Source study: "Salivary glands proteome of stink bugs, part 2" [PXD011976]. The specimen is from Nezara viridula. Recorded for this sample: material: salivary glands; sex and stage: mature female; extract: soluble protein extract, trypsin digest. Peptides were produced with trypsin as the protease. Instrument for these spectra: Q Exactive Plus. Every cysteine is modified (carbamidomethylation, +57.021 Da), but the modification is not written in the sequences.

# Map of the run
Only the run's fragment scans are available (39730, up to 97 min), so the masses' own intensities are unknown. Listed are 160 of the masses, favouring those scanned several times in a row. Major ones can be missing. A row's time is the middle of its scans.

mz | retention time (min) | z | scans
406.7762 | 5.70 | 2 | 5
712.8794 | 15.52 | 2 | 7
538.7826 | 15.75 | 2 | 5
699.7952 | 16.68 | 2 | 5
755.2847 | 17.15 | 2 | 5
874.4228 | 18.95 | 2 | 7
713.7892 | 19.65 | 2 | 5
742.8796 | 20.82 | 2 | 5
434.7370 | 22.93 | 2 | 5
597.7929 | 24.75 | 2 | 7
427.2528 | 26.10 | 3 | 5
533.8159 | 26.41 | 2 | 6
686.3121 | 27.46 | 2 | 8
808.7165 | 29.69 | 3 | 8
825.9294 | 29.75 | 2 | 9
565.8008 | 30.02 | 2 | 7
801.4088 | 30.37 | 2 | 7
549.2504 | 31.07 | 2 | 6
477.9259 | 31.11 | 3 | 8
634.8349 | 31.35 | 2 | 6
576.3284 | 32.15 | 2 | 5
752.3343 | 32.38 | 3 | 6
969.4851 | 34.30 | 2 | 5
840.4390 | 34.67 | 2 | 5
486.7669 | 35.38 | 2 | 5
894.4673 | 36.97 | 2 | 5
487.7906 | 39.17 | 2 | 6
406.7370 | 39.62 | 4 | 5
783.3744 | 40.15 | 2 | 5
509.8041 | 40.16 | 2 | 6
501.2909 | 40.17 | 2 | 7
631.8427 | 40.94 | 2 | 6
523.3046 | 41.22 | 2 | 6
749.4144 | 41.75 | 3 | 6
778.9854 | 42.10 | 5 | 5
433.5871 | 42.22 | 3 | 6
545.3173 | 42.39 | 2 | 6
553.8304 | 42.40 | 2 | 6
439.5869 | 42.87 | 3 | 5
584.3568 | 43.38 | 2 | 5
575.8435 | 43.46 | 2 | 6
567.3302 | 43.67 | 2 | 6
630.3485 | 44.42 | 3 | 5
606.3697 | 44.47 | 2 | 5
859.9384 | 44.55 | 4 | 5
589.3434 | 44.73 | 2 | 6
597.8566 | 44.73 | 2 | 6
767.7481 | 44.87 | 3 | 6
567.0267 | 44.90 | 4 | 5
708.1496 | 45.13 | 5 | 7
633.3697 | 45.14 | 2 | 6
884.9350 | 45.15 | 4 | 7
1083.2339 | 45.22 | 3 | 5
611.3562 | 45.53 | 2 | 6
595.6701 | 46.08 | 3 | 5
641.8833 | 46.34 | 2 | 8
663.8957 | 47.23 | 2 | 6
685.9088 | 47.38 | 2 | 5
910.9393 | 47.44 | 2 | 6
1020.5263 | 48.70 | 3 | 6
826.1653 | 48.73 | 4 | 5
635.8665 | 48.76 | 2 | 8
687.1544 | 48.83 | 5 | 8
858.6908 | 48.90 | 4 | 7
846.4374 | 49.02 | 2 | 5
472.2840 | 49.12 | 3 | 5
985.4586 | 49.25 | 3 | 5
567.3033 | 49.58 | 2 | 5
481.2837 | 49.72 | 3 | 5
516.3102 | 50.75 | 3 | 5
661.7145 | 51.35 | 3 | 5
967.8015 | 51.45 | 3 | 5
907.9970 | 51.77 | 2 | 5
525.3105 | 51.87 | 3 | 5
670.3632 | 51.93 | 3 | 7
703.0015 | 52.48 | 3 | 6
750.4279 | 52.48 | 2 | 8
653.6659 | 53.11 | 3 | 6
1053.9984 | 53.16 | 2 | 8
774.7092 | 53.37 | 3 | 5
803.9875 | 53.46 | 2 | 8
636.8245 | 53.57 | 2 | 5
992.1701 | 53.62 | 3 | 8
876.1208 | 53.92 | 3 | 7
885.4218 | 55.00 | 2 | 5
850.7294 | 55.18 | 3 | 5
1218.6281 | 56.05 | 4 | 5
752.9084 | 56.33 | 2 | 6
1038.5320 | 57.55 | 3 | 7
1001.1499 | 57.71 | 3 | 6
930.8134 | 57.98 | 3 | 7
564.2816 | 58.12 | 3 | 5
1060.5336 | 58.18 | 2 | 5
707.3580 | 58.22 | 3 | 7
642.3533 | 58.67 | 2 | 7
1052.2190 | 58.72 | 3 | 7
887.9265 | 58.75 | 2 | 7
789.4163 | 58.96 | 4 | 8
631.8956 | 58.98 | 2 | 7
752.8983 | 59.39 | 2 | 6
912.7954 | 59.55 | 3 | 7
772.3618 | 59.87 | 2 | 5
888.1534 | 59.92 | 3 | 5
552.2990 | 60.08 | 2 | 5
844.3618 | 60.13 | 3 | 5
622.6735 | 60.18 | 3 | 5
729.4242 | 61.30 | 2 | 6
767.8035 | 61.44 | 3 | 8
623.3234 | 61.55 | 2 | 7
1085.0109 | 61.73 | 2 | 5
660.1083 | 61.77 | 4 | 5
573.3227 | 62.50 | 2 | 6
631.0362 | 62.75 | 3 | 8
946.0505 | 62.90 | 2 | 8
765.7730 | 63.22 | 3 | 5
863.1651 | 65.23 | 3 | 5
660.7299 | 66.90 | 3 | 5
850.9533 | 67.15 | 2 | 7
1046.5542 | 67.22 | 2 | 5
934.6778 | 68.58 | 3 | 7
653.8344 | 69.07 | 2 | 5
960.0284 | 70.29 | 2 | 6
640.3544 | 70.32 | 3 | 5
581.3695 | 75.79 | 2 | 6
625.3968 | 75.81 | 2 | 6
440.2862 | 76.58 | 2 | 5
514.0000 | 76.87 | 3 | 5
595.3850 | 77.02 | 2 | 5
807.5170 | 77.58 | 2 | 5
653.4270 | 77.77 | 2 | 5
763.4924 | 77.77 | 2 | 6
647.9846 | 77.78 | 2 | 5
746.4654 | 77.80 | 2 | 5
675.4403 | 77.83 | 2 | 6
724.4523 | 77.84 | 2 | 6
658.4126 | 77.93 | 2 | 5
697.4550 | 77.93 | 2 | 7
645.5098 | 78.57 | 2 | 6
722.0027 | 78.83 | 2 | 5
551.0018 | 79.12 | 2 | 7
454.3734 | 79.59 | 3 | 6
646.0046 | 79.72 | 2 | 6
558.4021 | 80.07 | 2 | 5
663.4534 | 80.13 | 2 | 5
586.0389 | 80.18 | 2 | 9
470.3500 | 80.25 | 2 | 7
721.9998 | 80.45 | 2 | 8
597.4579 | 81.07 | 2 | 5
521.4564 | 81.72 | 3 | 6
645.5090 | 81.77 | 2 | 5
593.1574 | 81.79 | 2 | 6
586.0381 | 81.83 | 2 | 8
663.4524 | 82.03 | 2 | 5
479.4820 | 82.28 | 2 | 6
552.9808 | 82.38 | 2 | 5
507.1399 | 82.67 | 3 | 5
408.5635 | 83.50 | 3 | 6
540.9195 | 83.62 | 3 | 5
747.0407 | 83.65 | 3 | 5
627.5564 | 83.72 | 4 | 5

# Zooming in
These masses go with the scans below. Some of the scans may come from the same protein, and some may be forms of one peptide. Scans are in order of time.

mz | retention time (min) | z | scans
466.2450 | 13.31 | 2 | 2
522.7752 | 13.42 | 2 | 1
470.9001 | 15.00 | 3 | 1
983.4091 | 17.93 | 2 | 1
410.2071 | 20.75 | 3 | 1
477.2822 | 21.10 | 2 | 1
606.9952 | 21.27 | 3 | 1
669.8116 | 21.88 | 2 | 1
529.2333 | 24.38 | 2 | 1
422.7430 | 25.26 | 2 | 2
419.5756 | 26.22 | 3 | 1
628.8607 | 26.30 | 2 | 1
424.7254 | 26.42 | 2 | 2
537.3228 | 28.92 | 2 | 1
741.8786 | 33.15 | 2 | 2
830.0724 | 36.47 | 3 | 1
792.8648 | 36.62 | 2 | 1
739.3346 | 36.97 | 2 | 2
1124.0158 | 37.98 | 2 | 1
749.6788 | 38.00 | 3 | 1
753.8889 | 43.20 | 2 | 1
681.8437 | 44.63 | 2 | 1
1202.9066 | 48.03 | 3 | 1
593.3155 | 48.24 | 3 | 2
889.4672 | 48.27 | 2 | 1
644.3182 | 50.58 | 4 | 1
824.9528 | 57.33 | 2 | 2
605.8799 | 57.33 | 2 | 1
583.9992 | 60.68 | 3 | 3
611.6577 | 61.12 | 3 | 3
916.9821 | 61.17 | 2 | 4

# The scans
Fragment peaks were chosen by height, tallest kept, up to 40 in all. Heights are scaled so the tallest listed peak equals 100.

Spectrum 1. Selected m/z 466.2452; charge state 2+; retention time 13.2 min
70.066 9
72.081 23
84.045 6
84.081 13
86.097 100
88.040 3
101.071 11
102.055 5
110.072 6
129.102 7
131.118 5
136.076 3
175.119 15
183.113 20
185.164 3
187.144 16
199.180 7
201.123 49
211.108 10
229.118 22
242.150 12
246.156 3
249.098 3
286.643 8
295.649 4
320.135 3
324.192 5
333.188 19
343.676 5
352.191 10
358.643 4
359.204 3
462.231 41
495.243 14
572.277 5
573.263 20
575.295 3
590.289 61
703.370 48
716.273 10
Ranked matches:
  EVIQESAR	confident, 99%
Labelled peaks: 175.12 [y1]; 246.16 [y2]; 333.19 [y3]; 462.23 [y4]; 590.29 [y5]; 295.65 [y5^2+]; 703.37 [y6]; 352.19 [y6^2+]; 229.12 [b2]; 572.28 [y5-18]; 573.26 [y5-17]; 286.64 [y5-18^2+]; 343.68 [y6-17^2+]; 211.11 [b2-18]; 324.19 [b3-18]; 102.06 [a1]; 201.12 [a2]; 242.15 [internal IQ]; 72.08 [imm(V)]; 84.05 [imm(E-18)]; 86.10 [imm(L/I)]; 101.07 [imm(Q)]

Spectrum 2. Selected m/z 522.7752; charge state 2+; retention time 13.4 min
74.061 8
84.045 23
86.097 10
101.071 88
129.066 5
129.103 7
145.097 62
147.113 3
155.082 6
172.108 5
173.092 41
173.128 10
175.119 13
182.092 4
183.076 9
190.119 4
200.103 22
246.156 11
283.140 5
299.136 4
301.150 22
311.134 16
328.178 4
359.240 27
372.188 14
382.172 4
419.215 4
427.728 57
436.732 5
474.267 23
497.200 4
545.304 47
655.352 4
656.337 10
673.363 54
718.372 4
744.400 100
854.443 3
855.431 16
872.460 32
Ranked matches:
  TAQAQADLAR	confident, 99%
Labelled peaks: 175.12 [y1]; 246.16 [y2]; 359.24 [y3]; 474.27 [y4]; 545.30 [y5]; 673.36 [y6]; 744.40 [y7]; 872.46 [y8]; 436.73 [y8^2+]; 173.09 [b2]; 301.15 [b3]; 372.19 [b4]; 655.35 [y6-18]; 656.34 [y6-17]; 328.18 [y6-18^2+]; 854.44 [y8-18]; 855.43 [y8-17]; 427.73 [y8-18^2+]; 155.08 [b2-18]; 283.14 [b3-18]; 74.06 [a1]; 145.10 [a2]; 172.11 [internal AQ-28]; 200.10 [internal AQ]; 84.05 [imm(Q-17)]; 86.10 [imm(L/I)]; 101.07 [imm(Q)]

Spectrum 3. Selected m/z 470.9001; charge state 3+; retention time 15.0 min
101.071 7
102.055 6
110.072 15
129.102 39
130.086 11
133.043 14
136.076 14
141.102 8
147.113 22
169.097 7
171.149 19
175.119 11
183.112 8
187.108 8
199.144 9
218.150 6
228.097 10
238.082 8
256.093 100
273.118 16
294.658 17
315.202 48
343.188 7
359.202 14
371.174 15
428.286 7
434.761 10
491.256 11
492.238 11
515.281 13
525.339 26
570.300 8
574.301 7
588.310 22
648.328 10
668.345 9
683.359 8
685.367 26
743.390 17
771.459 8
Ranked matches:
  KLDYDSTPTSQR	fairly confident, 85%
Labelled peaks: 175.12 [y1]; 491.26 [y4]; 588.31 [y5]; 294.66 [y5^2+]; 570.30 [y5-18]; 101.07 [imm(Q)]; 136.08 [imm(Y)]

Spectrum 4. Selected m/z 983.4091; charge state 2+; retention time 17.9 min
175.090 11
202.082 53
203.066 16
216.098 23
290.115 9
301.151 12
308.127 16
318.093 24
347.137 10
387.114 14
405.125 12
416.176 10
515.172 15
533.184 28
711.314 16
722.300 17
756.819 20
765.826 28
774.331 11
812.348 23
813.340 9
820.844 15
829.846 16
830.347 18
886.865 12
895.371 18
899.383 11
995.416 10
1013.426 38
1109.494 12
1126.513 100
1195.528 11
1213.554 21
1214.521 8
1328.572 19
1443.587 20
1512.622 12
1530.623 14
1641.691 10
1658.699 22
Ranked matches:
  SNVDASHTSNISDDSQMAS	confident, 99%
Labelled peaks: 308.13 [y3]; 202.08 [b2]; 301.15 [b3]; 416.18 [b4]; 711.31 [b7]; 812.35 [b8]; 899.38 [b9]; 1013.43 [b10]; 1126.51 [b11]; 1213.55 [b12]; 1328.57 [b13]; 1443.59 [b14]; 722.30 [b14^2+]; 1530.62 [b15]; 765.83 [b15^2+]; 1658.70 [b16]; 829.85 [b16^2+]; 895.37 [b17^2+]; 290.12 [y3-18]; 995.42 [b10-18]; 1109.49 [b11-17]; 1195.53 [b12-18]; 1512.62 [b15-18]; 756.82 [b15-18^2+]; 1641.69 [b16-17]; 820.84 [b16-18^2+]; 886.87 [b17-17^2+]; 203.07 [internal SD]; 216.10 [internal SQ]; 318.09 [internal SDD]; 347.14 [internal SQM]; 405.13 [internal SDDS]; 830.35 [b16^2+ iso1]

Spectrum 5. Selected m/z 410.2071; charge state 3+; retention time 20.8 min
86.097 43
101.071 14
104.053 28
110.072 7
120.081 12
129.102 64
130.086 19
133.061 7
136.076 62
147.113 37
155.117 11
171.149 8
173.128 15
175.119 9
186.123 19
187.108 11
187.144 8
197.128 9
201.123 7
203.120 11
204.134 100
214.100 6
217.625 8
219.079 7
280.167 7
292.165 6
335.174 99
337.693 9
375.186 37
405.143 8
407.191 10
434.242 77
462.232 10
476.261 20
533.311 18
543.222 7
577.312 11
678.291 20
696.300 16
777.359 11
Ranked matches:
  YKDMGTVVMGK	confident, 99%
Labelled peaks: 147.11 [y1]; 204.13 [y2]; 335.17 [y3]; 434.24 [y4]; 217.63 [y4^2+]; 533.31 [y5]; 292.17 [b2]; 407.19 [b3]; 696.30 [b6]; 129.10 [y1-18]; 130.09 [y1-17]; 186.12 [y2-18]; 187.11 [y2-17]; 678.29 [b6-18]; 777.36 [b7-18]; 173.13 [internal TV-28]; 201.12 [internal TV]; 405.14 [internal DMGT]; 104.05 [imm(M)]; 136.08 [imm(Y)]

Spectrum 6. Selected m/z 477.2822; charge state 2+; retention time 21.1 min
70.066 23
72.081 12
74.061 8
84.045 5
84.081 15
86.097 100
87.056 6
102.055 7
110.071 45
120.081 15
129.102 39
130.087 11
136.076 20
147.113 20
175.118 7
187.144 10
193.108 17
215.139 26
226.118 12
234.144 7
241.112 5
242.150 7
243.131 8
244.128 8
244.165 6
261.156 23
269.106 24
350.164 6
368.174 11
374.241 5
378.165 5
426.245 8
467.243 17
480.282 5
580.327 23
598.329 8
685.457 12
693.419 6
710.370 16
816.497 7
Ranked matches:
  HMVVLINK	confident, 99%
Labelled peaks: 147.11 [y1]; 261.16 [y2]; 374.24 [y3]; 244.17 [y4^2+]; 685.46 [y6]; 816.50 [y7]; 269.11 [b2]; 368.17 [b3]; 467.24 [b4]; 580.33 [b5]; 129.10 [y1-18]; 130.09 [y1-17]; 244.13 [y2-17]; 350.16 [b3-18]; 241.11 [a2]; 72.08 [imm(V)]; 84.08 [imm(K-17)]; 86.10 [imm(L/I)]; 87.06 [imm(N)]; 110.07 [imm(H)]

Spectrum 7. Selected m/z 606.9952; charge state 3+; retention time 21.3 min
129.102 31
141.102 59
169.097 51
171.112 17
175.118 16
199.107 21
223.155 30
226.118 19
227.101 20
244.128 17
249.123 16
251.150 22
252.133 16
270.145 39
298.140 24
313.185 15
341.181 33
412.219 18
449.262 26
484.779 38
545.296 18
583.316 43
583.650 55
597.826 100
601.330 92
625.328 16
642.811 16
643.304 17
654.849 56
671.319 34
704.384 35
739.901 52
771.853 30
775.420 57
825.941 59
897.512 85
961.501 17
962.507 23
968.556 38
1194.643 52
Ranked matches:
  APTAAVNPEAPAKPELSR	confident, 99%
Labelled peaks: 175.12 [y1]; 601.33 [y5]; 897.51 [y8]; 449.26 [y8^2+]; 968.56 [y9]; 484.78 [y9^2+]; 1194.64 [y11]; 597.83 [y11^2+]; 654.85 [y12^2+]; 704.38 [y13^2+]; 739.90 [y14^2+]; 775.42 [y15^2+]; 825.94 [y16^2+]; 169.10 [b2]; 270.15 [b3]; 341.18 [b4]; 412.22 [b5]; 625.33 [b7]; 244.13 [y4-17^2+]; 583.32 [y5-18]; 252.13 [b3-18]; 141.10 [a2]; 313.19 [a4]; 171.11 [internal AV]; 199.11 [internal PT]; 227.10 [internal PE]; 298.14 [internal PEA]

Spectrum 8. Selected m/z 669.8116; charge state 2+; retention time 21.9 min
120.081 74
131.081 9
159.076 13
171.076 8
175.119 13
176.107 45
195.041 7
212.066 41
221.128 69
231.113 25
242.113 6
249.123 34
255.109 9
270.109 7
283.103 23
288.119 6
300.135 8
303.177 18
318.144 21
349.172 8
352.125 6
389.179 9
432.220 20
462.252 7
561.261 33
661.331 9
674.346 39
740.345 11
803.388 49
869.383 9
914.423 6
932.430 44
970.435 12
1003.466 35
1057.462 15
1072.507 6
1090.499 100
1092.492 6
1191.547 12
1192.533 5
Ranked matches:
  FTSAEELEEQR	confident, 99%
Labelled peaks: 175.12 [y1]; 303.18 [y2]; 432.22 [y3]; 561.26 [y4]; 674.35 [y5]; 803.39 [y6]; 932.43 [y7]; 1003.47 [y8]; 1090.50 [y9]; 1191.55 [y10]; 249.12 [b2]; 914.42 [y7-18]; 231.11 [b2-18]; 318.14 [b3-18]; 389.18 [b4-18]; 221.13 [a2]; 131.08 [internal SA-28]; 159.08 [internal SA]; 270.11 [internal SAE-18]; 288.12 [internal SAE]; 120.08 [imm(F)]

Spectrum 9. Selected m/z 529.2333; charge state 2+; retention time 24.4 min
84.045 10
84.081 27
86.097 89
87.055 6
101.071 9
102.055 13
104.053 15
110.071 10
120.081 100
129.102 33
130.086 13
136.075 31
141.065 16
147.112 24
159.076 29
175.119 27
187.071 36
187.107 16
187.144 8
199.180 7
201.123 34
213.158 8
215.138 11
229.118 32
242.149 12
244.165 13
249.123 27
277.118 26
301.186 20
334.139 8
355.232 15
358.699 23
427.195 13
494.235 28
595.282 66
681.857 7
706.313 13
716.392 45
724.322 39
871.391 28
Ranked matches:
  GEFETGFDR	confident, 99%
Labelled peaks: 175.12 [y1]; 494.24 [y4]; 595.28 [y5]; 724.32 [y6]; 871.39 [y7]; 187.07 [b2]; 334.14 [b3]; 706.31 [y6-18]; 427.20 [y7-18^2+]; 159.08 [a2]; 84.05 [imm(E-18)]; 102.06 [imm(E)]; 120.08 [imm(F)]

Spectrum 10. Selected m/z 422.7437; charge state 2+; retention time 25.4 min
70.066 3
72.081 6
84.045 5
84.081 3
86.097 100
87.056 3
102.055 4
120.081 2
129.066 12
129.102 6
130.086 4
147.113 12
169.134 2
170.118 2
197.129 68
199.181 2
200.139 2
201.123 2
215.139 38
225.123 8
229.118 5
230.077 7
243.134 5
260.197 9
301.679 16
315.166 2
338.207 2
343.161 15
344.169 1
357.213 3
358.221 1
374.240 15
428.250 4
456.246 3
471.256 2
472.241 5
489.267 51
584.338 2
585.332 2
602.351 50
Ranked matches:
  EIIDQVK	fairly confident, 90%
Labelled peaks: 147.11 [y1]; 374.24 [y3]; 489.27 [y4]; 602.35 [y5]; 301.68 [y5^2+]; 358.22 [y6^2+]; 243.13 [b2]; 129.10 [y1-18]; 130.09 [y1-17]; 357.21 [y3-17]; 471.26 [y4-18]; 472.24 [y4-17]; 584.34 [y5-18]; 225.12 [b2-18]; 338.21 [b3-18]; 102.06 [a1]; 215.14 [a2]; 201.12 [internal ID-28]; 229.12 [internal ID]; 343.16 [internal DQV]; 456.25 [internal IDQV]; 72.08 [imm(V)]; 84.05 [imm(E-18)]; 84.08 [imm(K-17)]; 86.10 [imm(L/I)]

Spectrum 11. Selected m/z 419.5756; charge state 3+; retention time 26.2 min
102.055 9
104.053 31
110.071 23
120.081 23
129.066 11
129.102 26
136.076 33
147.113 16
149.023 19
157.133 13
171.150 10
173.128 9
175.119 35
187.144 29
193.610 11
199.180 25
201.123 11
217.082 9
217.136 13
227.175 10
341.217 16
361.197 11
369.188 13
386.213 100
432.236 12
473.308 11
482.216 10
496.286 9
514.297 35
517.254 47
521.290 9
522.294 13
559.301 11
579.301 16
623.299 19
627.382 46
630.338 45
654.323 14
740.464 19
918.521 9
Ranked matches:
  KGQSLIIMPNR	confident, 99%
Labelled peaks: 175.12 [y1]; 386.21 [y3]; 193.61 [y3^2+]; 517.25 [y4]; 630.34 [y5]; 514.30 [b5]; 627.38 [b6]; 740.46 [b7]; 369.19 [y3-17]; 496.29 [b5-18]; 173.13 [internal SL-28]; 199.18 [internal LI-28]; 201.12 [internal SL]; 227.18 [internal LI]; 104.05 [imm(M)]

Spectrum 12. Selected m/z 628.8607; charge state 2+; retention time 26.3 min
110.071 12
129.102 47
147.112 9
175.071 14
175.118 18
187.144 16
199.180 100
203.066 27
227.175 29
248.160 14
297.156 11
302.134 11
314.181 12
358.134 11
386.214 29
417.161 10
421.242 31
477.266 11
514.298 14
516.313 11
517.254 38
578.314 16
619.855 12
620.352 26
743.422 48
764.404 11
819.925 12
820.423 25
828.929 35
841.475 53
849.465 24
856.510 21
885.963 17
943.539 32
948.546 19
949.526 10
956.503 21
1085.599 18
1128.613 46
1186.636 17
Same neutral mass as scan 11, at another charge and at about the same time. The peaks in common include scan 11's b5, y1, y3 and y4.
Ranked matches:
  KGQSLIIMPNR	confident, 99%
Labelled peaks: 175.12 [y1]; 386.21 [y3]; 517.25 [y4]; 743.42 [y6]; 856.51 [y7]; 943.54 [y8]; 1128.61 [y10]; 314.18 [b3]; 514.30 [b5]; 297.16 [b3-17]; 619.86 [precursor-18^2+]; 620.35 [precursor-17^2+]
Apparently also in the isolation window: SDVDPDLINAAK [z=2] - 147.11 [y1]; 203.07 [b2]; 302.13 [b3]; 417.16 [b4]; 516.31 [y5]; 841.48 [y8]; 956.50 [y9]

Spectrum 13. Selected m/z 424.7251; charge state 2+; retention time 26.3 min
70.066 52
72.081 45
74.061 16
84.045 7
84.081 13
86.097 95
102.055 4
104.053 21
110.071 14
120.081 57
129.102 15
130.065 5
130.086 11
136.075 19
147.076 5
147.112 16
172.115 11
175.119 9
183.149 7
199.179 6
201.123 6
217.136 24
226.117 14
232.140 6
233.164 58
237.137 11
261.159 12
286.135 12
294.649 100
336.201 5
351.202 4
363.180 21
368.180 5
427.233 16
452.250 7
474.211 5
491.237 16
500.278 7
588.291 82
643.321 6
Ranked matches:
  LFPQMGR	confident, 99%
Labelled peaks: 175.12 [y1]; 232.14 [y2]; 363.18 [y3]; 491.24 [y4]; 588.29 [y5]; 294.65 [y5^2+]; 368.18 [y6^2+]; 261.16 [b2]; 474.21 [y4-17]; 286.14 [y5-17^2+]; 233.16 [a2]; 226.12 [internal PQ]; 70.07 [imm(P)]; 84.05 [imm(Q-17)]; 86.10 [imm(L/I)]; 104.05 [imm(M)]; 120.08 [imm(F)]

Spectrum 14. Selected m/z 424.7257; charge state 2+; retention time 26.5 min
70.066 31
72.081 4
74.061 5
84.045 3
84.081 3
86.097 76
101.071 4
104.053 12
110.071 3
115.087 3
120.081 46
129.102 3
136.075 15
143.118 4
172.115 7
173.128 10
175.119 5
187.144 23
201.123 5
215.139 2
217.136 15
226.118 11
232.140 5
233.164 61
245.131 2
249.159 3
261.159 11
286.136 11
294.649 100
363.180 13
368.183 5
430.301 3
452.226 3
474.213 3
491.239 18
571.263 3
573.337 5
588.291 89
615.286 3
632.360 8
The same precursor as scan 13 and at about the same time. Shared peaks include that scan's b2, y1, y2, y3, y4, y5, y5^2+ and y6^2+.
Ranked matches:
  LFPQMGR	confident, 99%
Labelled peaks: 175.12 [y1]; 232.14 [y2]; 363.18 [y3]; 491.24 [y4]; 588.29 [y5]; 294.65 [y5^2+]; 368.18 [y6^2+]; 261.16 [b2]; 474.21 [y4-17]; 571.26 [y5-17]; 286.14 [y5-17^2+]; 233.16 [a2]; 226.12 [internal PQ]; 70.07 [imm(P)]; 84.05 [imm(Q-17)]; 86.10 [imm(L/I)]; 101.07 [imm(Q)]; 104.05 [imm(M)]; 120.08 [imm(F)]

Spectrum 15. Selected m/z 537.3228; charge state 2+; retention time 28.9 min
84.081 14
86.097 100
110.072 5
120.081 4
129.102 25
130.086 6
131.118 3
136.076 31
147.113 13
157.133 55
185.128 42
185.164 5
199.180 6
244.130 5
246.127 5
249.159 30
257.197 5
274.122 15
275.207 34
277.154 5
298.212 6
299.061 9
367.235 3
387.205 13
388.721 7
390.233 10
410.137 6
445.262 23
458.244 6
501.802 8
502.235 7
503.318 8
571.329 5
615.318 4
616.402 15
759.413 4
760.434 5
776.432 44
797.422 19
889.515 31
Ranked matches:
  ALICLIDKK	confident, 99%
Labelled peaks: 147.11 [y1]; 275.21 [y2]; 390.23 [y3]; 503.32 [y4]; 616.40 [y5]; 776.43 [y6]; 388.72 [y6^2+]; 889.52 [y7]; 445.26 [y7^2+]; 501.80 [y8^2+]; 185.13 [b2]; 298.21 [b3]; 458.24 [b4]; 571.33 [b5]; 129.10 [y1-18]; 130.09 [y1-17]; 257.20 [y2-18]; 759.41 [y6-17]; 157.13 [a2]; 244.13 [internal DK]; 246.13 [internal IC-28]; 274.12 [internal IC]; 387.21 [internal LIC]; 502.24 [internal CLID]; 84.08 [imm(K-17)]; 86.10 [imm(L/I)]

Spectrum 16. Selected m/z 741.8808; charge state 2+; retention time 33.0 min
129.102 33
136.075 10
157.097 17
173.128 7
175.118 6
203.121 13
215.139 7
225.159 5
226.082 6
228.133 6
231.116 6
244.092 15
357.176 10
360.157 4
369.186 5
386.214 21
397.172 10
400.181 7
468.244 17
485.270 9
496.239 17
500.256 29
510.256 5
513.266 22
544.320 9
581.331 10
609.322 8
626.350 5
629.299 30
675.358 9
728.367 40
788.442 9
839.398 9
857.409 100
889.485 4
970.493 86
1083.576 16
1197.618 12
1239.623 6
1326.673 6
Ranked matches:
  GVENLIEVENPNR	confident, 99%
Labelled peaks: 175.12 [y1]; 386.21 [y3]; 500.26 [y4]; 629.30 [y5]; 728.37 [y6]; 857.41 [y7]; 970.49 [y8]; 1083.58 [y9]; 1197.62 [y10]; 1326.67 [y11]; 157.10 [b2]; 400.18 [b4]; 513.27 [b5]; 626.35 [b6]; 369.19 [y3-17]; 839.40 [y7-18]; 496.24 [b5-17]; 609.32 [b6-17]; 129.10 [a2]; 485.27 [a5]; 226.08 [internal EN-18]; 228.13 [internal NL]; 244.09 [internal EN]; 357.18 [internal ENL]
Apparently also in the isolation window: DAETACDNMNNTTLMGAQLR [z=3] - 544.32 [y5]; 675.36 [y6]; 788.44 [y7]; 889.49 [y8]

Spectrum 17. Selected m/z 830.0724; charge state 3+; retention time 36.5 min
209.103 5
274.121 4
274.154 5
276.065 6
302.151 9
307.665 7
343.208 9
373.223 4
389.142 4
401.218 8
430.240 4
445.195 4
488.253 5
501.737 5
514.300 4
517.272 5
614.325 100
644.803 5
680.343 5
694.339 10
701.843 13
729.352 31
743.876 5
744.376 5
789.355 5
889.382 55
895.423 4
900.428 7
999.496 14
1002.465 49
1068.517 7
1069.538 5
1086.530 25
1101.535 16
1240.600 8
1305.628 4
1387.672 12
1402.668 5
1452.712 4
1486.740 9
Ranked matches:
  LKGVEEEDVSPGFVLCDPSSPAR	confident, 99%
Labelled peaks: 343.21 [y3]; 430.24 [y4]; 517.27 [y5]; 614.33 [y6]; 307.67 [y6^2+]; 729.35 [y7]; 889.38 [y8]; 445.20 [y8^2+]; 1002.47 [y9]; 501.74 [y9^2+]; 1101.54 [y10]; 1305.63 [y12]; 1402.67 [y13]; 701.84 [y13^2+]; 900.43 [b8]; 999.50 [b9]; 1086.53 [b10]; 1240.60 [b12]; 1387.67 [b13]; 694.34 [b13^2+]; 1486.74 [b14]; 743.88 [b14^2+]; 644.80 [y12-17^2+]; 1068.52 [b10-18]; 274.12 [internal LC]; 276.07 [internal CD]; 302.15 [internal PGF]; 401.22 [internal PGFV]; 514.30 [internal PGFVL]; 744.38 [b14^2+ iso1]

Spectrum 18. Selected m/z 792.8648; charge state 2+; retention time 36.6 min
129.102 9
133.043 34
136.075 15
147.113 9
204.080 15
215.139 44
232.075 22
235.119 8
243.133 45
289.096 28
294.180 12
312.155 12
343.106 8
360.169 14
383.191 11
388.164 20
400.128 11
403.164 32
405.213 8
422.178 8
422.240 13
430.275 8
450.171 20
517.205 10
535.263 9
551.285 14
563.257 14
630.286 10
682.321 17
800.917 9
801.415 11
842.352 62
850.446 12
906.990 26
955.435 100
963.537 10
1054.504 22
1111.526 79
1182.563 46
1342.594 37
Ranked matches:
  IECAGVICMEQFK	confident, 99%
Labelled peaks: 147.11 [y1]; 294.18 [y2]; 422.24 [y3]; 551.29 [y4]; 682.32 [y5]; 842.35 [y6]; 955.44 [y7]; 1054.50 [y8]; 1111.53 [y9]; 1182.56 [y10]; 1342.59 [y11]; 243.13 [b2]; 403.16 [b3]; 630.29 [b6]; 129.10 [y1-18]; 405.21 [y3-17]; 215.14 [a2]; 204.08 [internal CA-28]; 232.08 [internal CA]; 289.10 [internal CAG]; 388.16 [internal CAGV]; 133.04 [imm(C(cam))]

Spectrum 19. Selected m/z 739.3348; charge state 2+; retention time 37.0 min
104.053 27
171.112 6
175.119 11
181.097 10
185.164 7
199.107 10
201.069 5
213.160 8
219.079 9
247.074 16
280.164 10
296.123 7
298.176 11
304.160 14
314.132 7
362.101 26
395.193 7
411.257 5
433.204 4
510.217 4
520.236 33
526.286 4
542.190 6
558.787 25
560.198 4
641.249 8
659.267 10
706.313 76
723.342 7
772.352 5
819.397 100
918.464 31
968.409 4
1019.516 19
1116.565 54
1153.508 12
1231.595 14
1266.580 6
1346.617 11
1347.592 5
Ranked matches:
  MDDPTVLWSEER	confident, 99%
Labelled peaks: 175.12 [y1]; 304.16 [y2]; 433.20 [y3]; 520.24 [y4]; 706.31 [y5]; 819.40 [y6]; 918.46 [y7]; 1019.52 [y8]; 1116.57 [y9]; 558.79 [y9^2+]; 1231.60 [y10]; 1346.62 [y11]; 247.07 [b2]; 362.10 [b3]; 560.20 [b5]; 659.27 [b6]; 772.35 [b7]; 542.19 [b5-18]; 219.08 [a2]; 171.11 [internal PT-28]; 181.10 [internal PT-18]; 185.16 [internal VL-28]; 199.11 [internal PT]; 213.16 [internal VL]; 280.16 [internal PTV-18]; 296.12 [internal DPT-18]; 298.18 [internal PTV]; 314.13 [internal DPT]; 411.26 [internal PTVL]; 104.05 [imm(M)]

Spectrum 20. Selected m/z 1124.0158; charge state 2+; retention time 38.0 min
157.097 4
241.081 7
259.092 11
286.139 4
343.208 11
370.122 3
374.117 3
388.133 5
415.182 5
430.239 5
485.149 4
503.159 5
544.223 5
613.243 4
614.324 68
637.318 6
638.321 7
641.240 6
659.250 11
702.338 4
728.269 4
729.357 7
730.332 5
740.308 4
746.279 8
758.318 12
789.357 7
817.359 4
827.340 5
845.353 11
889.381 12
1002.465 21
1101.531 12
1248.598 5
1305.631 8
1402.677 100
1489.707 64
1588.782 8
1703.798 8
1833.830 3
Compared with scan 17, this peptide measures about 241.18 Da lighter. The peaks in common include scan 17's y4, y6, y7, y8, y9, y10, y12 and y13. Moved by the same mass: scan 17's b8 to 659.25 (b6 here), b9 to 758.32 (b7 here), b10 to 845.35 (b8 here).
Ranked matches:
  GVEEEDVSPGFVLCDPSSPAR	confident, 99%
Labelled peaks: 343.21 [y3]; 430.24 [y4]; 614.32 [y6]; 729.36 [y7]; 889.38 [y8]; 1002.47 [y9]; 1101.53 [y10]; 1248.60 [y11]; 1305.63 [y12]; 1402.68 [y13]; 1489.71 [y14]; 1588.78 [y15]; 1703.80 [y16]; 157.10 [b2]; 286.14 [b3]; 415.18 [b4]; 544.22 [b5]; 659.25 [b6]; 758.32 [b7]; 845.35 [b8]; 641.24 [b6-18]; 740.31 [b7-18]; 827.34 [b8-18]; 817.36 [a8]; 241.08 [internal EE-18]; 259.09 [internal EE]; 370.12 [internal EEE-18]; 374.12 [internal EED]; 388.13 [internal EEE]; 503.16 [internal EEED]

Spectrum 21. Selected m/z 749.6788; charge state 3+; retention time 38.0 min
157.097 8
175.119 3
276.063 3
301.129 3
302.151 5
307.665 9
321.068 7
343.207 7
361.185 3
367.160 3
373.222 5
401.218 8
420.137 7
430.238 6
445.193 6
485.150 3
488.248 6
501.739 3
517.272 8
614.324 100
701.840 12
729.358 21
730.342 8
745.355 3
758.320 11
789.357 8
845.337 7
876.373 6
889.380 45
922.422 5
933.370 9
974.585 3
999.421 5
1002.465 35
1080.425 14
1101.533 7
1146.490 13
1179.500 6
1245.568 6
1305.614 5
Same neutral mass as scan 20, at another charge and at about the same time. The peaks in common include that scan's b7, y3, y4, y6, y8, y9, y10 and y12.
Ranked matches:
  GVEEEDVSPGFVLCDPSSPAR	confident, 99%
Labelled peaks: 175.12 [y1]; 343.21 [y3]; 430.24 [y4]; 517.27 [y5]; 614.32 [y6]; 307.67 [y6^2+]; 889.38 [y8]; 445.19 [y8^2+]; 1002.47 [y9]; 501.74 [y9^2+]; 1101.53 [y10]; 1305.61 [y12]; 701.84 [y13^2+]; 745.36 [y14^2+]; 157.10 [b2]; 758.32 [b7]; 999.42 [b10]; 1146.49 [b11]; 1245.57 [b12]; 276.06 [internal CD]; 302.15 [internal PGF]; 401.22 [internal PGFV]

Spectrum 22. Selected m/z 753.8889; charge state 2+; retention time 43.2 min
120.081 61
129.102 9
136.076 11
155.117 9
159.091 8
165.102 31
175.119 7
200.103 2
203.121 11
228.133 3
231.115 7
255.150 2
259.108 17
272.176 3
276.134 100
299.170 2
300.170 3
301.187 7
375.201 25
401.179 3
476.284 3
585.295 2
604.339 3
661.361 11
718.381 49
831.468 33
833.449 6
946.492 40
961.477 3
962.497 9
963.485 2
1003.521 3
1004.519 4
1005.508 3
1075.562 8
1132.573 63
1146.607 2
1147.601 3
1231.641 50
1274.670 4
Ranked matches:
  FQVWDLGGQTSIR	fairly confident, 90%
Labelled peaks: 175.12 [y1]; 476.28 [y4]; 604.34 [y5]; 661.36 [y6]; 718.38 [y7]; 831.47 [y8]; 946.49 [y9]; 1132.57 [y10]; 1231.64 [y11]; 276.13 [b2]; 375.20 [b3]; 259.11 [b2-17]; 228.13 [internal QV]; 401.18 [internal VWD]; 120.08 [imm(F)]; 159.09 [imm(W)]

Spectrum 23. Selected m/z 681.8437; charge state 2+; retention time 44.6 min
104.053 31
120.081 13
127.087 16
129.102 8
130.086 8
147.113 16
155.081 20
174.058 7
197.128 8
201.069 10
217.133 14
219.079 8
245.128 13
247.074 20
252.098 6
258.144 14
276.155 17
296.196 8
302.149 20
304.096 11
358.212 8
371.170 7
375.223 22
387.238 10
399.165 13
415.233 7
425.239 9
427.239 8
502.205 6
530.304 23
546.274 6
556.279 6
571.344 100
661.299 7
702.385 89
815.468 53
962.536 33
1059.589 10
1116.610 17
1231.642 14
Ranked matches:
  MDGPFLMPVVEK	confident, 99%
Labelled peaks: 147.11 [y1]; 276.16 [y2]; 375.22 [y3]; 571.34 [y5]; 702.39 [y6]; 815.47 [y7]; 962.54 [y8]; 1059.59 [y9]; 530.30 [y9^2+]; 1116.61 [y10]; 1231.64 [y11]; 247.07 [b2]; 304.10 [b3]; 661.30 [b6]; 129.10 [y1-18]; 130.09 [y1-17]; 258.14 [y2-18]; 219.08 [a2]; 127.09 [internal GP-28]; 155.08 [internal GP]; 197.13 [internal PV]; 217.13 [internal PF-28]; 245.13 [internal PF]; 296.20 [internal PVV]; 302.15 [internal GPF]; 358.21 [internal PFL]; 415.23 [internal GPFL]; 425.24 [internal PVVE]; 427.24 [internal MPVV]; 104.05 [imm(M)]; 120.08 [imm(F)]

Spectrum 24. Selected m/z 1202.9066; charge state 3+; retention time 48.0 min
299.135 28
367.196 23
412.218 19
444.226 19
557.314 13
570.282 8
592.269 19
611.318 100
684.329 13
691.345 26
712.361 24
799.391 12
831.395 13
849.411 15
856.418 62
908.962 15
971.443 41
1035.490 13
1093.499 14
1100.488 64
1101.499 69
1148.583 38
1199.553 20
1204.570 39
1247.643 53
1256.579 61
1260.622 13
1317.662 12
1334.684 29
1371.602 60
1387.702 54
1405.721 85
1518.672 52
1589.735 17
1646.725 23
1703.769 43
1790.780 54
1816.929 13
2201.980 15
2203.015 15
Ranked matches:
  LMAQIPHEDIVSAPSNLSGGAFDGVEDGSTPFGYK	confident, 99%
Labelled peaks: 367.20 [y3]; 611.32 [y5]; 712.36 [y6]; 799.39 [y7]; 856.42 [y8]; 971.44 [y9]; 1100.49 [y10]; 1199.55 [y11]; 1256.58 [y12]; 1371.60 [y13]; 1518.67 [y14]; 1646.73 [y16]; 1703.77 [y17]; 1790.78 [y18]; 2201.98 [y22]; 1101.50 [y22^2+]; 444.23 [b4]; 557.31 [b5]; 1035.49 [b9]; 1148.58 [b10]; 1247.64 [b11]; 1334.68 [b12]; 1405.72 [b13]; 1816.93 [b17]; 908.96 [b17^2+]; 1204.57 [b24^2+]; 1317.66 [b12-17]; 1387.70 [b13-18]; 299.14 [internal PSN]; 412.22 [internal PSNL]; 592.27 [internal PHEDI]

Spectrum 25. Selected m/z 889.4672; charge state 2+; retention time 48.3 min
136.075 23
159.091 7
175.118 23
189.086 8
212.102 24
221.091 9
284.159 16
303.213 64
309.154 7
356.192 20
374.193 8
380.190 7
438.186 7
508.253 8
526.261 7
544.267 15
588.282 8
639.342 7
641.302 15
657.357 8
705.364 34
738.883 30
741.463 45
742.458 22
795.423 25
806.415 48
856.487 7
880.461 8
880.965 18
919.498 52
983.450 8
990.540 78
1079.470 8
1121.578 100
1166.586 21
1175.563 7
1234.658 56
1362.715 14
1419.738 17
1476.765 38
Ranked matches:
  STIGGQIMALTGMVDKR	confident, 99%
Labelled peaks: 175.12 [y1]; 303.21 [y2]; 705.36 [y6]; 806.42 [y7]; 919.50 [y8]; 990.54 [y9]; 1121.58 [y10]; 1234.66 [y11]; 1362.72 [y12]; 1419.74 [y13]; 1476.77 [y14]; 738.88 [y14^2+]; 795.42 [y15^2+]; 189.09 [b2]; 544.27 [b6]; 657.36 [b7]; 284.16 [b3-18]; 526.26 [b6-18]; 639.34 [b7-18]; 880.46 [precursor-18^2+]; 356.19 [internal IGGQ]; 880.97 [precursor-18^2+ iso1]

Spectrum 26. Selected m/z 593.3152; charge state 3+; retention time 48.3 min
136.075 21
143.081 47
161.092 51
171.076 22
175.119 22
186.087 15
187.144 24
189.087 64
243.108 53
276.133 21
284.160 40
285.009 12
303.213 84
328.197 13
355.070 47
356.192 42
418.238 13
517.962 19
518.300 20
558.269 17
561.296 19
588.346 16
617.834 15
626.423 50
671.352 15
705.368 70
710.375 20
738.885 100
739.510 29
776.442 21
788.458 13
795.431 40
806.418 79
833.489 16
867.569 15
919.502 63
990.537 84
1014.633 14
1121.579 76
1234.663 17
The same neutral mass as scan 25, at another charge and at about the same time. The peaks in common include that scan's y6, y7, y8, y9, y10, y11, y14^2+ and y15^2+.
Ranked matches:
  STIGGQIMALTGMVDKR	confident, 99%
Labelled peaks: 175.12 [y1]; 303.21 [y2]; 418.24 [y3]; 705.37 [y6]; 806.42 [y7]; 919.50 [y8]; 990.54 [y9]; 1121.58 [y10]; 561.30 [y10^2+]; 1234.66 [y11]; 617.83 [y11^2+]; 710.38 [y13^2+]; 738.89 [y14^2+]; 795.43 [y15^2+]; 189.09 [b2]; 171.08 [b2-18]; 284.16 [b3-18]; 161.09 [a2]; 186.09 [internal GQ]; 243.11 [internal GGQ]; 356.19 [internal IGGQ]

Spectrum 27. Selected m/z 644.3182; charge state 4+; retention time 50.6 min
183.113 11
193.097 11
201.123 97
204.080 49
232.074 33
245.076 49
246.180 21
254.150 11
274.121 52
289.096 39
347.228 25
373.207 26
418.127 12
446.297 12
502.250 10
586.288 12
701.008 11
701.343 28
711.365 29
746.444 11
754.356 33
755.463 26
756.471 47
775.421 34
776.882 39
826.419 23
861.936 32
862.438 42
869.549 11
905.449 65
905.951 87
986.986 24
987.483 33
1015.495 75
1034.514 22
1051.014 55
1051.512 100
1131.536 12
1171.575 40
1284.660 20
Ranked matches:
  SIICAGYSAVMHIHCVAEEVTVK	confident, 99%
Labelled peaks: 246.18 [y2]; 347.23 [y3]; 446.30 [y4]; 775.42 [y7]; 1034.51 [y9]; 1171.58 [y10]; 586.29 [y10^2+]; 1284.66 [y11]; 711.37 [y12^2+]; 776.88 [y13^2+]; 826.42 [y14^2+]; 861.94 [y15^2+]; 905.45 [y16^2+]; 986.99 [y17^2+]; 1015.50 [y18^2+]; 1051.01 [y19^2+]; 701.01 [y19^3+]; 754.36 [y20^3+]; 201.12 [b2]; 183.11 [b2-18]; 204.08 [internal CA-28]; 232.07 [internal CA]; 274.12 [internal IC]; 289.10 [internal CAG]; 701.34 [y19^3+ iso1]; 862.44 [y15^2+ iso1]; 905.95 [y16^2+ iso1]; 987.48 [y17^2+ iso1]; 1051.51 [y19^2+ iso1]

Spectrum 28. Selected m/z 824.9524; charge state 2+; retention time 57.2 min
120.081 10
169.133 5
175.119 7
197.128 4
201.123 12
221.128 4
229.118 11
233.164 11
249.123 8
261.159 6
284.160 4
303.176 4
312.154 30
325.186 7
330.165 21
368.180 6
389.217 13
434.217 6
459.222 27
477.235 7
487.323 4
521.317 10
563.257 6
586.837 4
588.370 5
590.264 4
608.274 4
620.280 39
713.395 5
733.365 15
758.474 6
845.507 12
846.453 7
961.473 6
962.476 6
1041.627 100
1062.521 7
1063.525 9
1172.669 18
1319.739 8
Ranked matches:
  DLTFMPVSGLTGLGLK	confident, 99%
Labelled peaks: 487.32 [y5]; 588.37 [y6]; 758.47 [y8]; 845.51 [y9]; 1041.63 [y11]; 521.32 [y11^2+]; 1172.67 [y12]; 586.84 [y12^2+]; 1319.74 [y13]; 229.12 [b2]; 330.17 [b3]; 477.24 [b4]; 608.27 [b5]; 312.15 [b3-18]; 459.22 [b4-18]; 590.26 [b5-18]; 201.12 [a2]; 169.13 [internal PV-28]; 197.13 [internal PV]; 221.13 [internal TF-28]; 249.12 [internal TF]; 284.16 [internal PVS]; 120.08 [imm(F)]
Apparently also in the isolation window: FIQPVQSCDMSLTDLLGEMQR [z=3] - 175.12 [y1]; 261.16 [b2]; 303.18 [y2]; 389.22 [b3]; 434.22 [y3]; 563.26 [y4]; 620.28 [y5]; 713.40 [b6]; 733.37 [y6]; 846.45 [y7]; 961.47 [y8]; 1062.52 [y9]

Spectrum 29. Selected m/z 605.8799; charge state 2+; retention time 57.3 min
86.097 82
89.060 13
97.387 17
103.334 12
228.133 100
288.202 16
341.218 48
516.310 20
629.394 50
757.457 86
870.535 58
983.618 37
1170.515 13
Ranked matches:
  LNLLQIVELR	confident, 99%
Labelled peaks: 288.20 [y2]; 516.31 [y4]; 629.39 [y5]; 757.46 [y6]; 870.54 [y7]; 983.62 [y8]; 228.13 [b2]; 341.22 [b3]; 86.10 [imm(L/I)]

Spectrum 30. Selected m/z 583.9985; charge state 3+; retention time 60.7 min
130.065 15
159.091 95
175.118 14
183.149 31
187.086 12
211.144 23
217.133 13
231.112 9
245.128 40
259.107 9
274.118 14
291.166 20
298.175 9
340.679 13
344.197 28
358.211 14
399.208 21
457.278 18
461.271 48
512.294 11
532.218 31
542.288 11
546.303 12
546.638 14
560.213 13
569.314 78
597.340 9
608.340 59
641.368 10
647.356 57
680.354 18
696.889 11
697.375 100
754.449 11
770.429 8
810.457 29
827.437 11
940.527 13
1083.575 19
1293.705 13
Ranked matches:
  LPFVPLSWIQGLSHR	confident, 99%
Labelled peaks: 175.12 [y1]; 399.21 [y3]; 512.29 [y4]; 569.31 [y5]; 697.38 [y6]; 810.46 [y7]; 1083.58 [y9]; 542.29 [y9^2+]; 1293.71 [y11]; 647.36 [y11^2+]; 696.89 [y12^2+]; 770.43 [y13^2+]; 546.30 [y14^3+]; 211.14 [b2]; 358.21 [b3]; 457.28 [b4]; 754.45 [b7]; 940.53 [b8]; 340.68 [y6-17^2+]; 183.15 [a2]; 217.13 [internal PF-28]; 245.13 [internal PF]; 274.12 [internal SW]; 298.18 [internal PLS]; 344.20 [internal PFV]; 597.34 [internal PLSWI]; 641.37 [internal PFVPLS]; 159.09 [imm(W)]; 546.64 [y14^3+ iso1]

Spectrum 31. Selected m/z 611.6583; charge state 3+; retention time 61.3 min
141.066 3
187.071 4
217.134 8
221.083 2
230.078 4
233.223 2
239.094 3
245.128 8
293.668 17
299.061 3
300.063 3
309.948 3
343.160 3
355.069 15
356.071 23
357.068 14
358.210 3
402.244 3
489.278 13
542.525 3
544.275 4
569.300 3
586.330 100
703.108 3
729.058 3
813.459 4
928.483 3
Ranked matches:
  GEPFITFIDNLPSLNR	fairly confident, 90%
Labelled peaks: 402.24 [y3]; 489.28 [y4]; 586.33 [y5]; 293.67 [y5^2+]; 813.46 [y7]; 928.48 [y8]; 187.07 [b2]; 544.28 [b5]; 569.30 [y5-17]; 217.13 [internal PF-28]; 230.08 [internal DN]; 245.13 [internal PF]; 343.16 [internal IDN]; 358.21 [internal PFI]

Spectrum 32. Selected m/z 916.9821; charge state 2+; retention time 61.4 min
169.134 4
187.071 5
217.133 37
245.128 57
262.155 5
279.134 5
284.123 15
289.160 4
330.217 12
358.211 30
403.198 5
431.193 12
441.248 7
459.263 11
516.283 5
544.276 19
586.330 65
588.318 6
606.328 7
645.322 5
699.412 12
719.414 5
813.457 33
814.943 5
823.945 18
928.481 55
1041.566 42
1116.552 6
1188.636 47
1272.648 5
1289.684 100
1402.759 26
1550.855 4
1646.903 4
Same neutral mass as scan 31, at another charge and at about the same time. The peaks in common include that scan's b2, b5, y5, y7 and y8.
Ranked matches:
  GEPFITFIDNLPSLNR	confident, 99%
Labelled peaks: 289.16 [y2]; 586.33 [y5]; 699.41 [y6]; 813.46 [y7]; 928.48 [y8]; 1041.57 [y9]; 1188.64 [y10]; 1289.68 [y11]; 1402.76 [y12]; 1646.90 [y14]; 823.95 [y14^2+]; 187.07 [b2]; 284.12 [b3]; 431.19 [b4]; 544.28 [b5]; 645.32 [b6]; 1272.65 [y11-17]; 814.94 [y14-18^2+]; 403.20 [a4]; 516.28 [a5]; 217.13 [internal PF-28]; 245.13 [internal PF]; 358.21 [internal PFI]; 606.33 [internal PFITF]; 719.41 [internal PFITFI]

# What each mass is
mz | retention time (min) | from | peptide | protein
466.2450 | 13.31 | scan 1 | EVIQESAR | Translin (A0A9P0HGH4)
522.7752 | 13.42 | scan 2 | TAQAQADLAR | Casein kinase substrate phosphoprotein PP28 domain-containing protein (A0A9P0H8E5)
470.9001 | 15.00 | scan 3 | KLDYDSTPTSQR | SAM domain-containing protein (A0A9P0E3A6)
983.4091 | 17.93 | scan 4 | SNVDASHTSNISDDSQMAS | Translin (A0A9P0HGH4)
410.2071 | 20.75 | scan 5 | YKDMGTVVMGK | Tr-type G domain-containing protein (A0A9P0GV14)
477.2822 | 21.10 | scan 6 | HMVVLINK | Tr-type G domain-containing protein (A0A9P0GV14)
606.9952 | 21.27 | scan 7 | APTAAVNPEAPAKPELSR | Casein kinase substrate phosphoprotein PP28 domain-containing protein (A0A9P0H8E5)
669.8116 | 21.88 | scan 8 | FTSAEELEEQR | Casein kinase substrate phosphoprotein PP28 domain-containing protein (A0A9P0H8E5)
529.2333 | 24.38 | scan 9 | GEFETGFDR | Tr-type G domain-containing protein (A0A9P0GV14)
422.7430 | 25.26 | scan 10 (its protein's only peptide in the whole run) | EIIDQVK | Guanylate cyclase (A0A9P0HBU8) (rests on one peptide)
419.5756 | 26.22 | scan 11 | KGQSLIIMPNR | Tr-type G domain-containing protein (A0A9P0GV14)
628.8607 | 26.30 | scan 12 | KGQSLIIMPNR | Tr-type G domain-containing protein (A0A9P0GV14)
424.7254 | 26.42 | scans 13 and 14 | LFPQMGR | Tr-type G domain-containing protein (A0A9P0GV14)
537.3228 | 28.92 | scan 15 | ALICLIDKK | Tr-type G domain-containing protein (A0A9P0GV14)
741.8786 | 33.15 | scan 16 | GVENLIEVENPNR | Casein kinase substrate phosphoprotein PP28 domain-containing protein (A0A9P0H8E5)
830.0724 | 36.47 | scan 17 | LKGVEEEDVSPGFVLCDPSSPAR | Tr-type G domain-containing protein (A0A9P0GV14)
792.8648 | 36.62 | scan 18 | IECAGVICMEQFK | Tr-type G domain-containing protein (A0A9P0GV14)
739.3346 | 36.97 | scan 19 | MDDPTVLWSEER | Tr-type G domain-containing protein (A0A9P0GV14)
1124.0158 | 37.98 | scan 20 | GVEEEDVSPGFVLCDPSSPAR | Tr-type G domain-containing protein (A0A9P0GV14)
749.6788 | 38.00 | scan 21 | GVEEEDVSPGFVLCDPSSPAR | Tr-type G domain-containing protein (A0A9P0GV14)
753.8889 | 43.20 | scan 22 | FQVWDLGGQTSIR | -
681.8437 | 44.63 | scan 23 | MDGPFLMPVVEK | Tr-type G domain-containing protein (A0A9P0GV14)
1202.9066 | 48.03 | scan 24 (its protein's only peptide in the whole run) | LMAQIPHEDIVSAPSNLSGGAFDGVEDGSTPFGYK | Achaete scute target 1 (A0A9P0HHV0) (rests on one peptide)
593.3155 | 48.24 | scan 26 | STIGGQIMALTGMVDKR | Tr-type G domain-containing protein (A0A9P0GV14)
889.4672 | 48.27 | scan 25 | STIGGQIMALTGMVDKR | Tr-type G domain-containing protein (A0A9P0GV14)
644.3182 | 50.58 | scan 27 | SIICAGYSAVMHIHCVAEEVTVK | Tr-type G domain-containing protein (A0A9P0GV14)
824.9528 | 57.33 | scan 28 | DLTFMPVSGLTGLGLK | Tr-type G domain-containing protein (A0A9P0GV14)
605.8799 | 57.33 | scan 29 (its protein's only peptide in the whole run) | LNLLQIVELR | K Homology domain-containing protein (A0A9P0E619) (rests on one peptide)
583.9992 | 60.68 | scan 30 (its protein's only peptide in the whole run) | LPFVPLSWIQGLSHR | Calcium load-activated calcium channel (A0A9P0H1S6) (rests on one peptide)
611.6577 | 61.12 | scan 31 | GEPFITFIDNLPSLNR | Tr-type G domain-containing protein (A0A9P0GV14)
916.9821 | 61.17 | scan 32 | GEPFITFIDNLPSLNR | Tr-type G domain-containing protein (A0A9P0GV14)

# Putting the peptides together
- Scans 1 and 4: 2 peptides of Translin (NEZAVI_LOCUS10616, A0A9P0HGH4). These scans cover residues 27-34 and 229-247 of its 247 residues.
- Scans 2, 7, 8 and 16: 4 peptides of Casein kinase substrate phosphoprotein PP28 domain-containing protein (NEZAVI_LOCUS7189, A0A9P0H8E5). These scans cover residues 16-26, 73-85, 93-110 and 134-143 of its 185 residues.
- Scans 5, 6, 9, 11, 12, 13, 14, 15, 17, 18, 19, 20, 21, 23, 25, 26, 27, 28, 31 and 32: 15 peptides of Tr-type G domain-containing protein (NEZAVI_LOCUS423, A0A9P0GV14). These scans cover residues 223-239, 323-331, 349-368, 390-405, 418-433, 435-457, 465-475, 503-525, 541-572 and 594-613 of its 633 residues.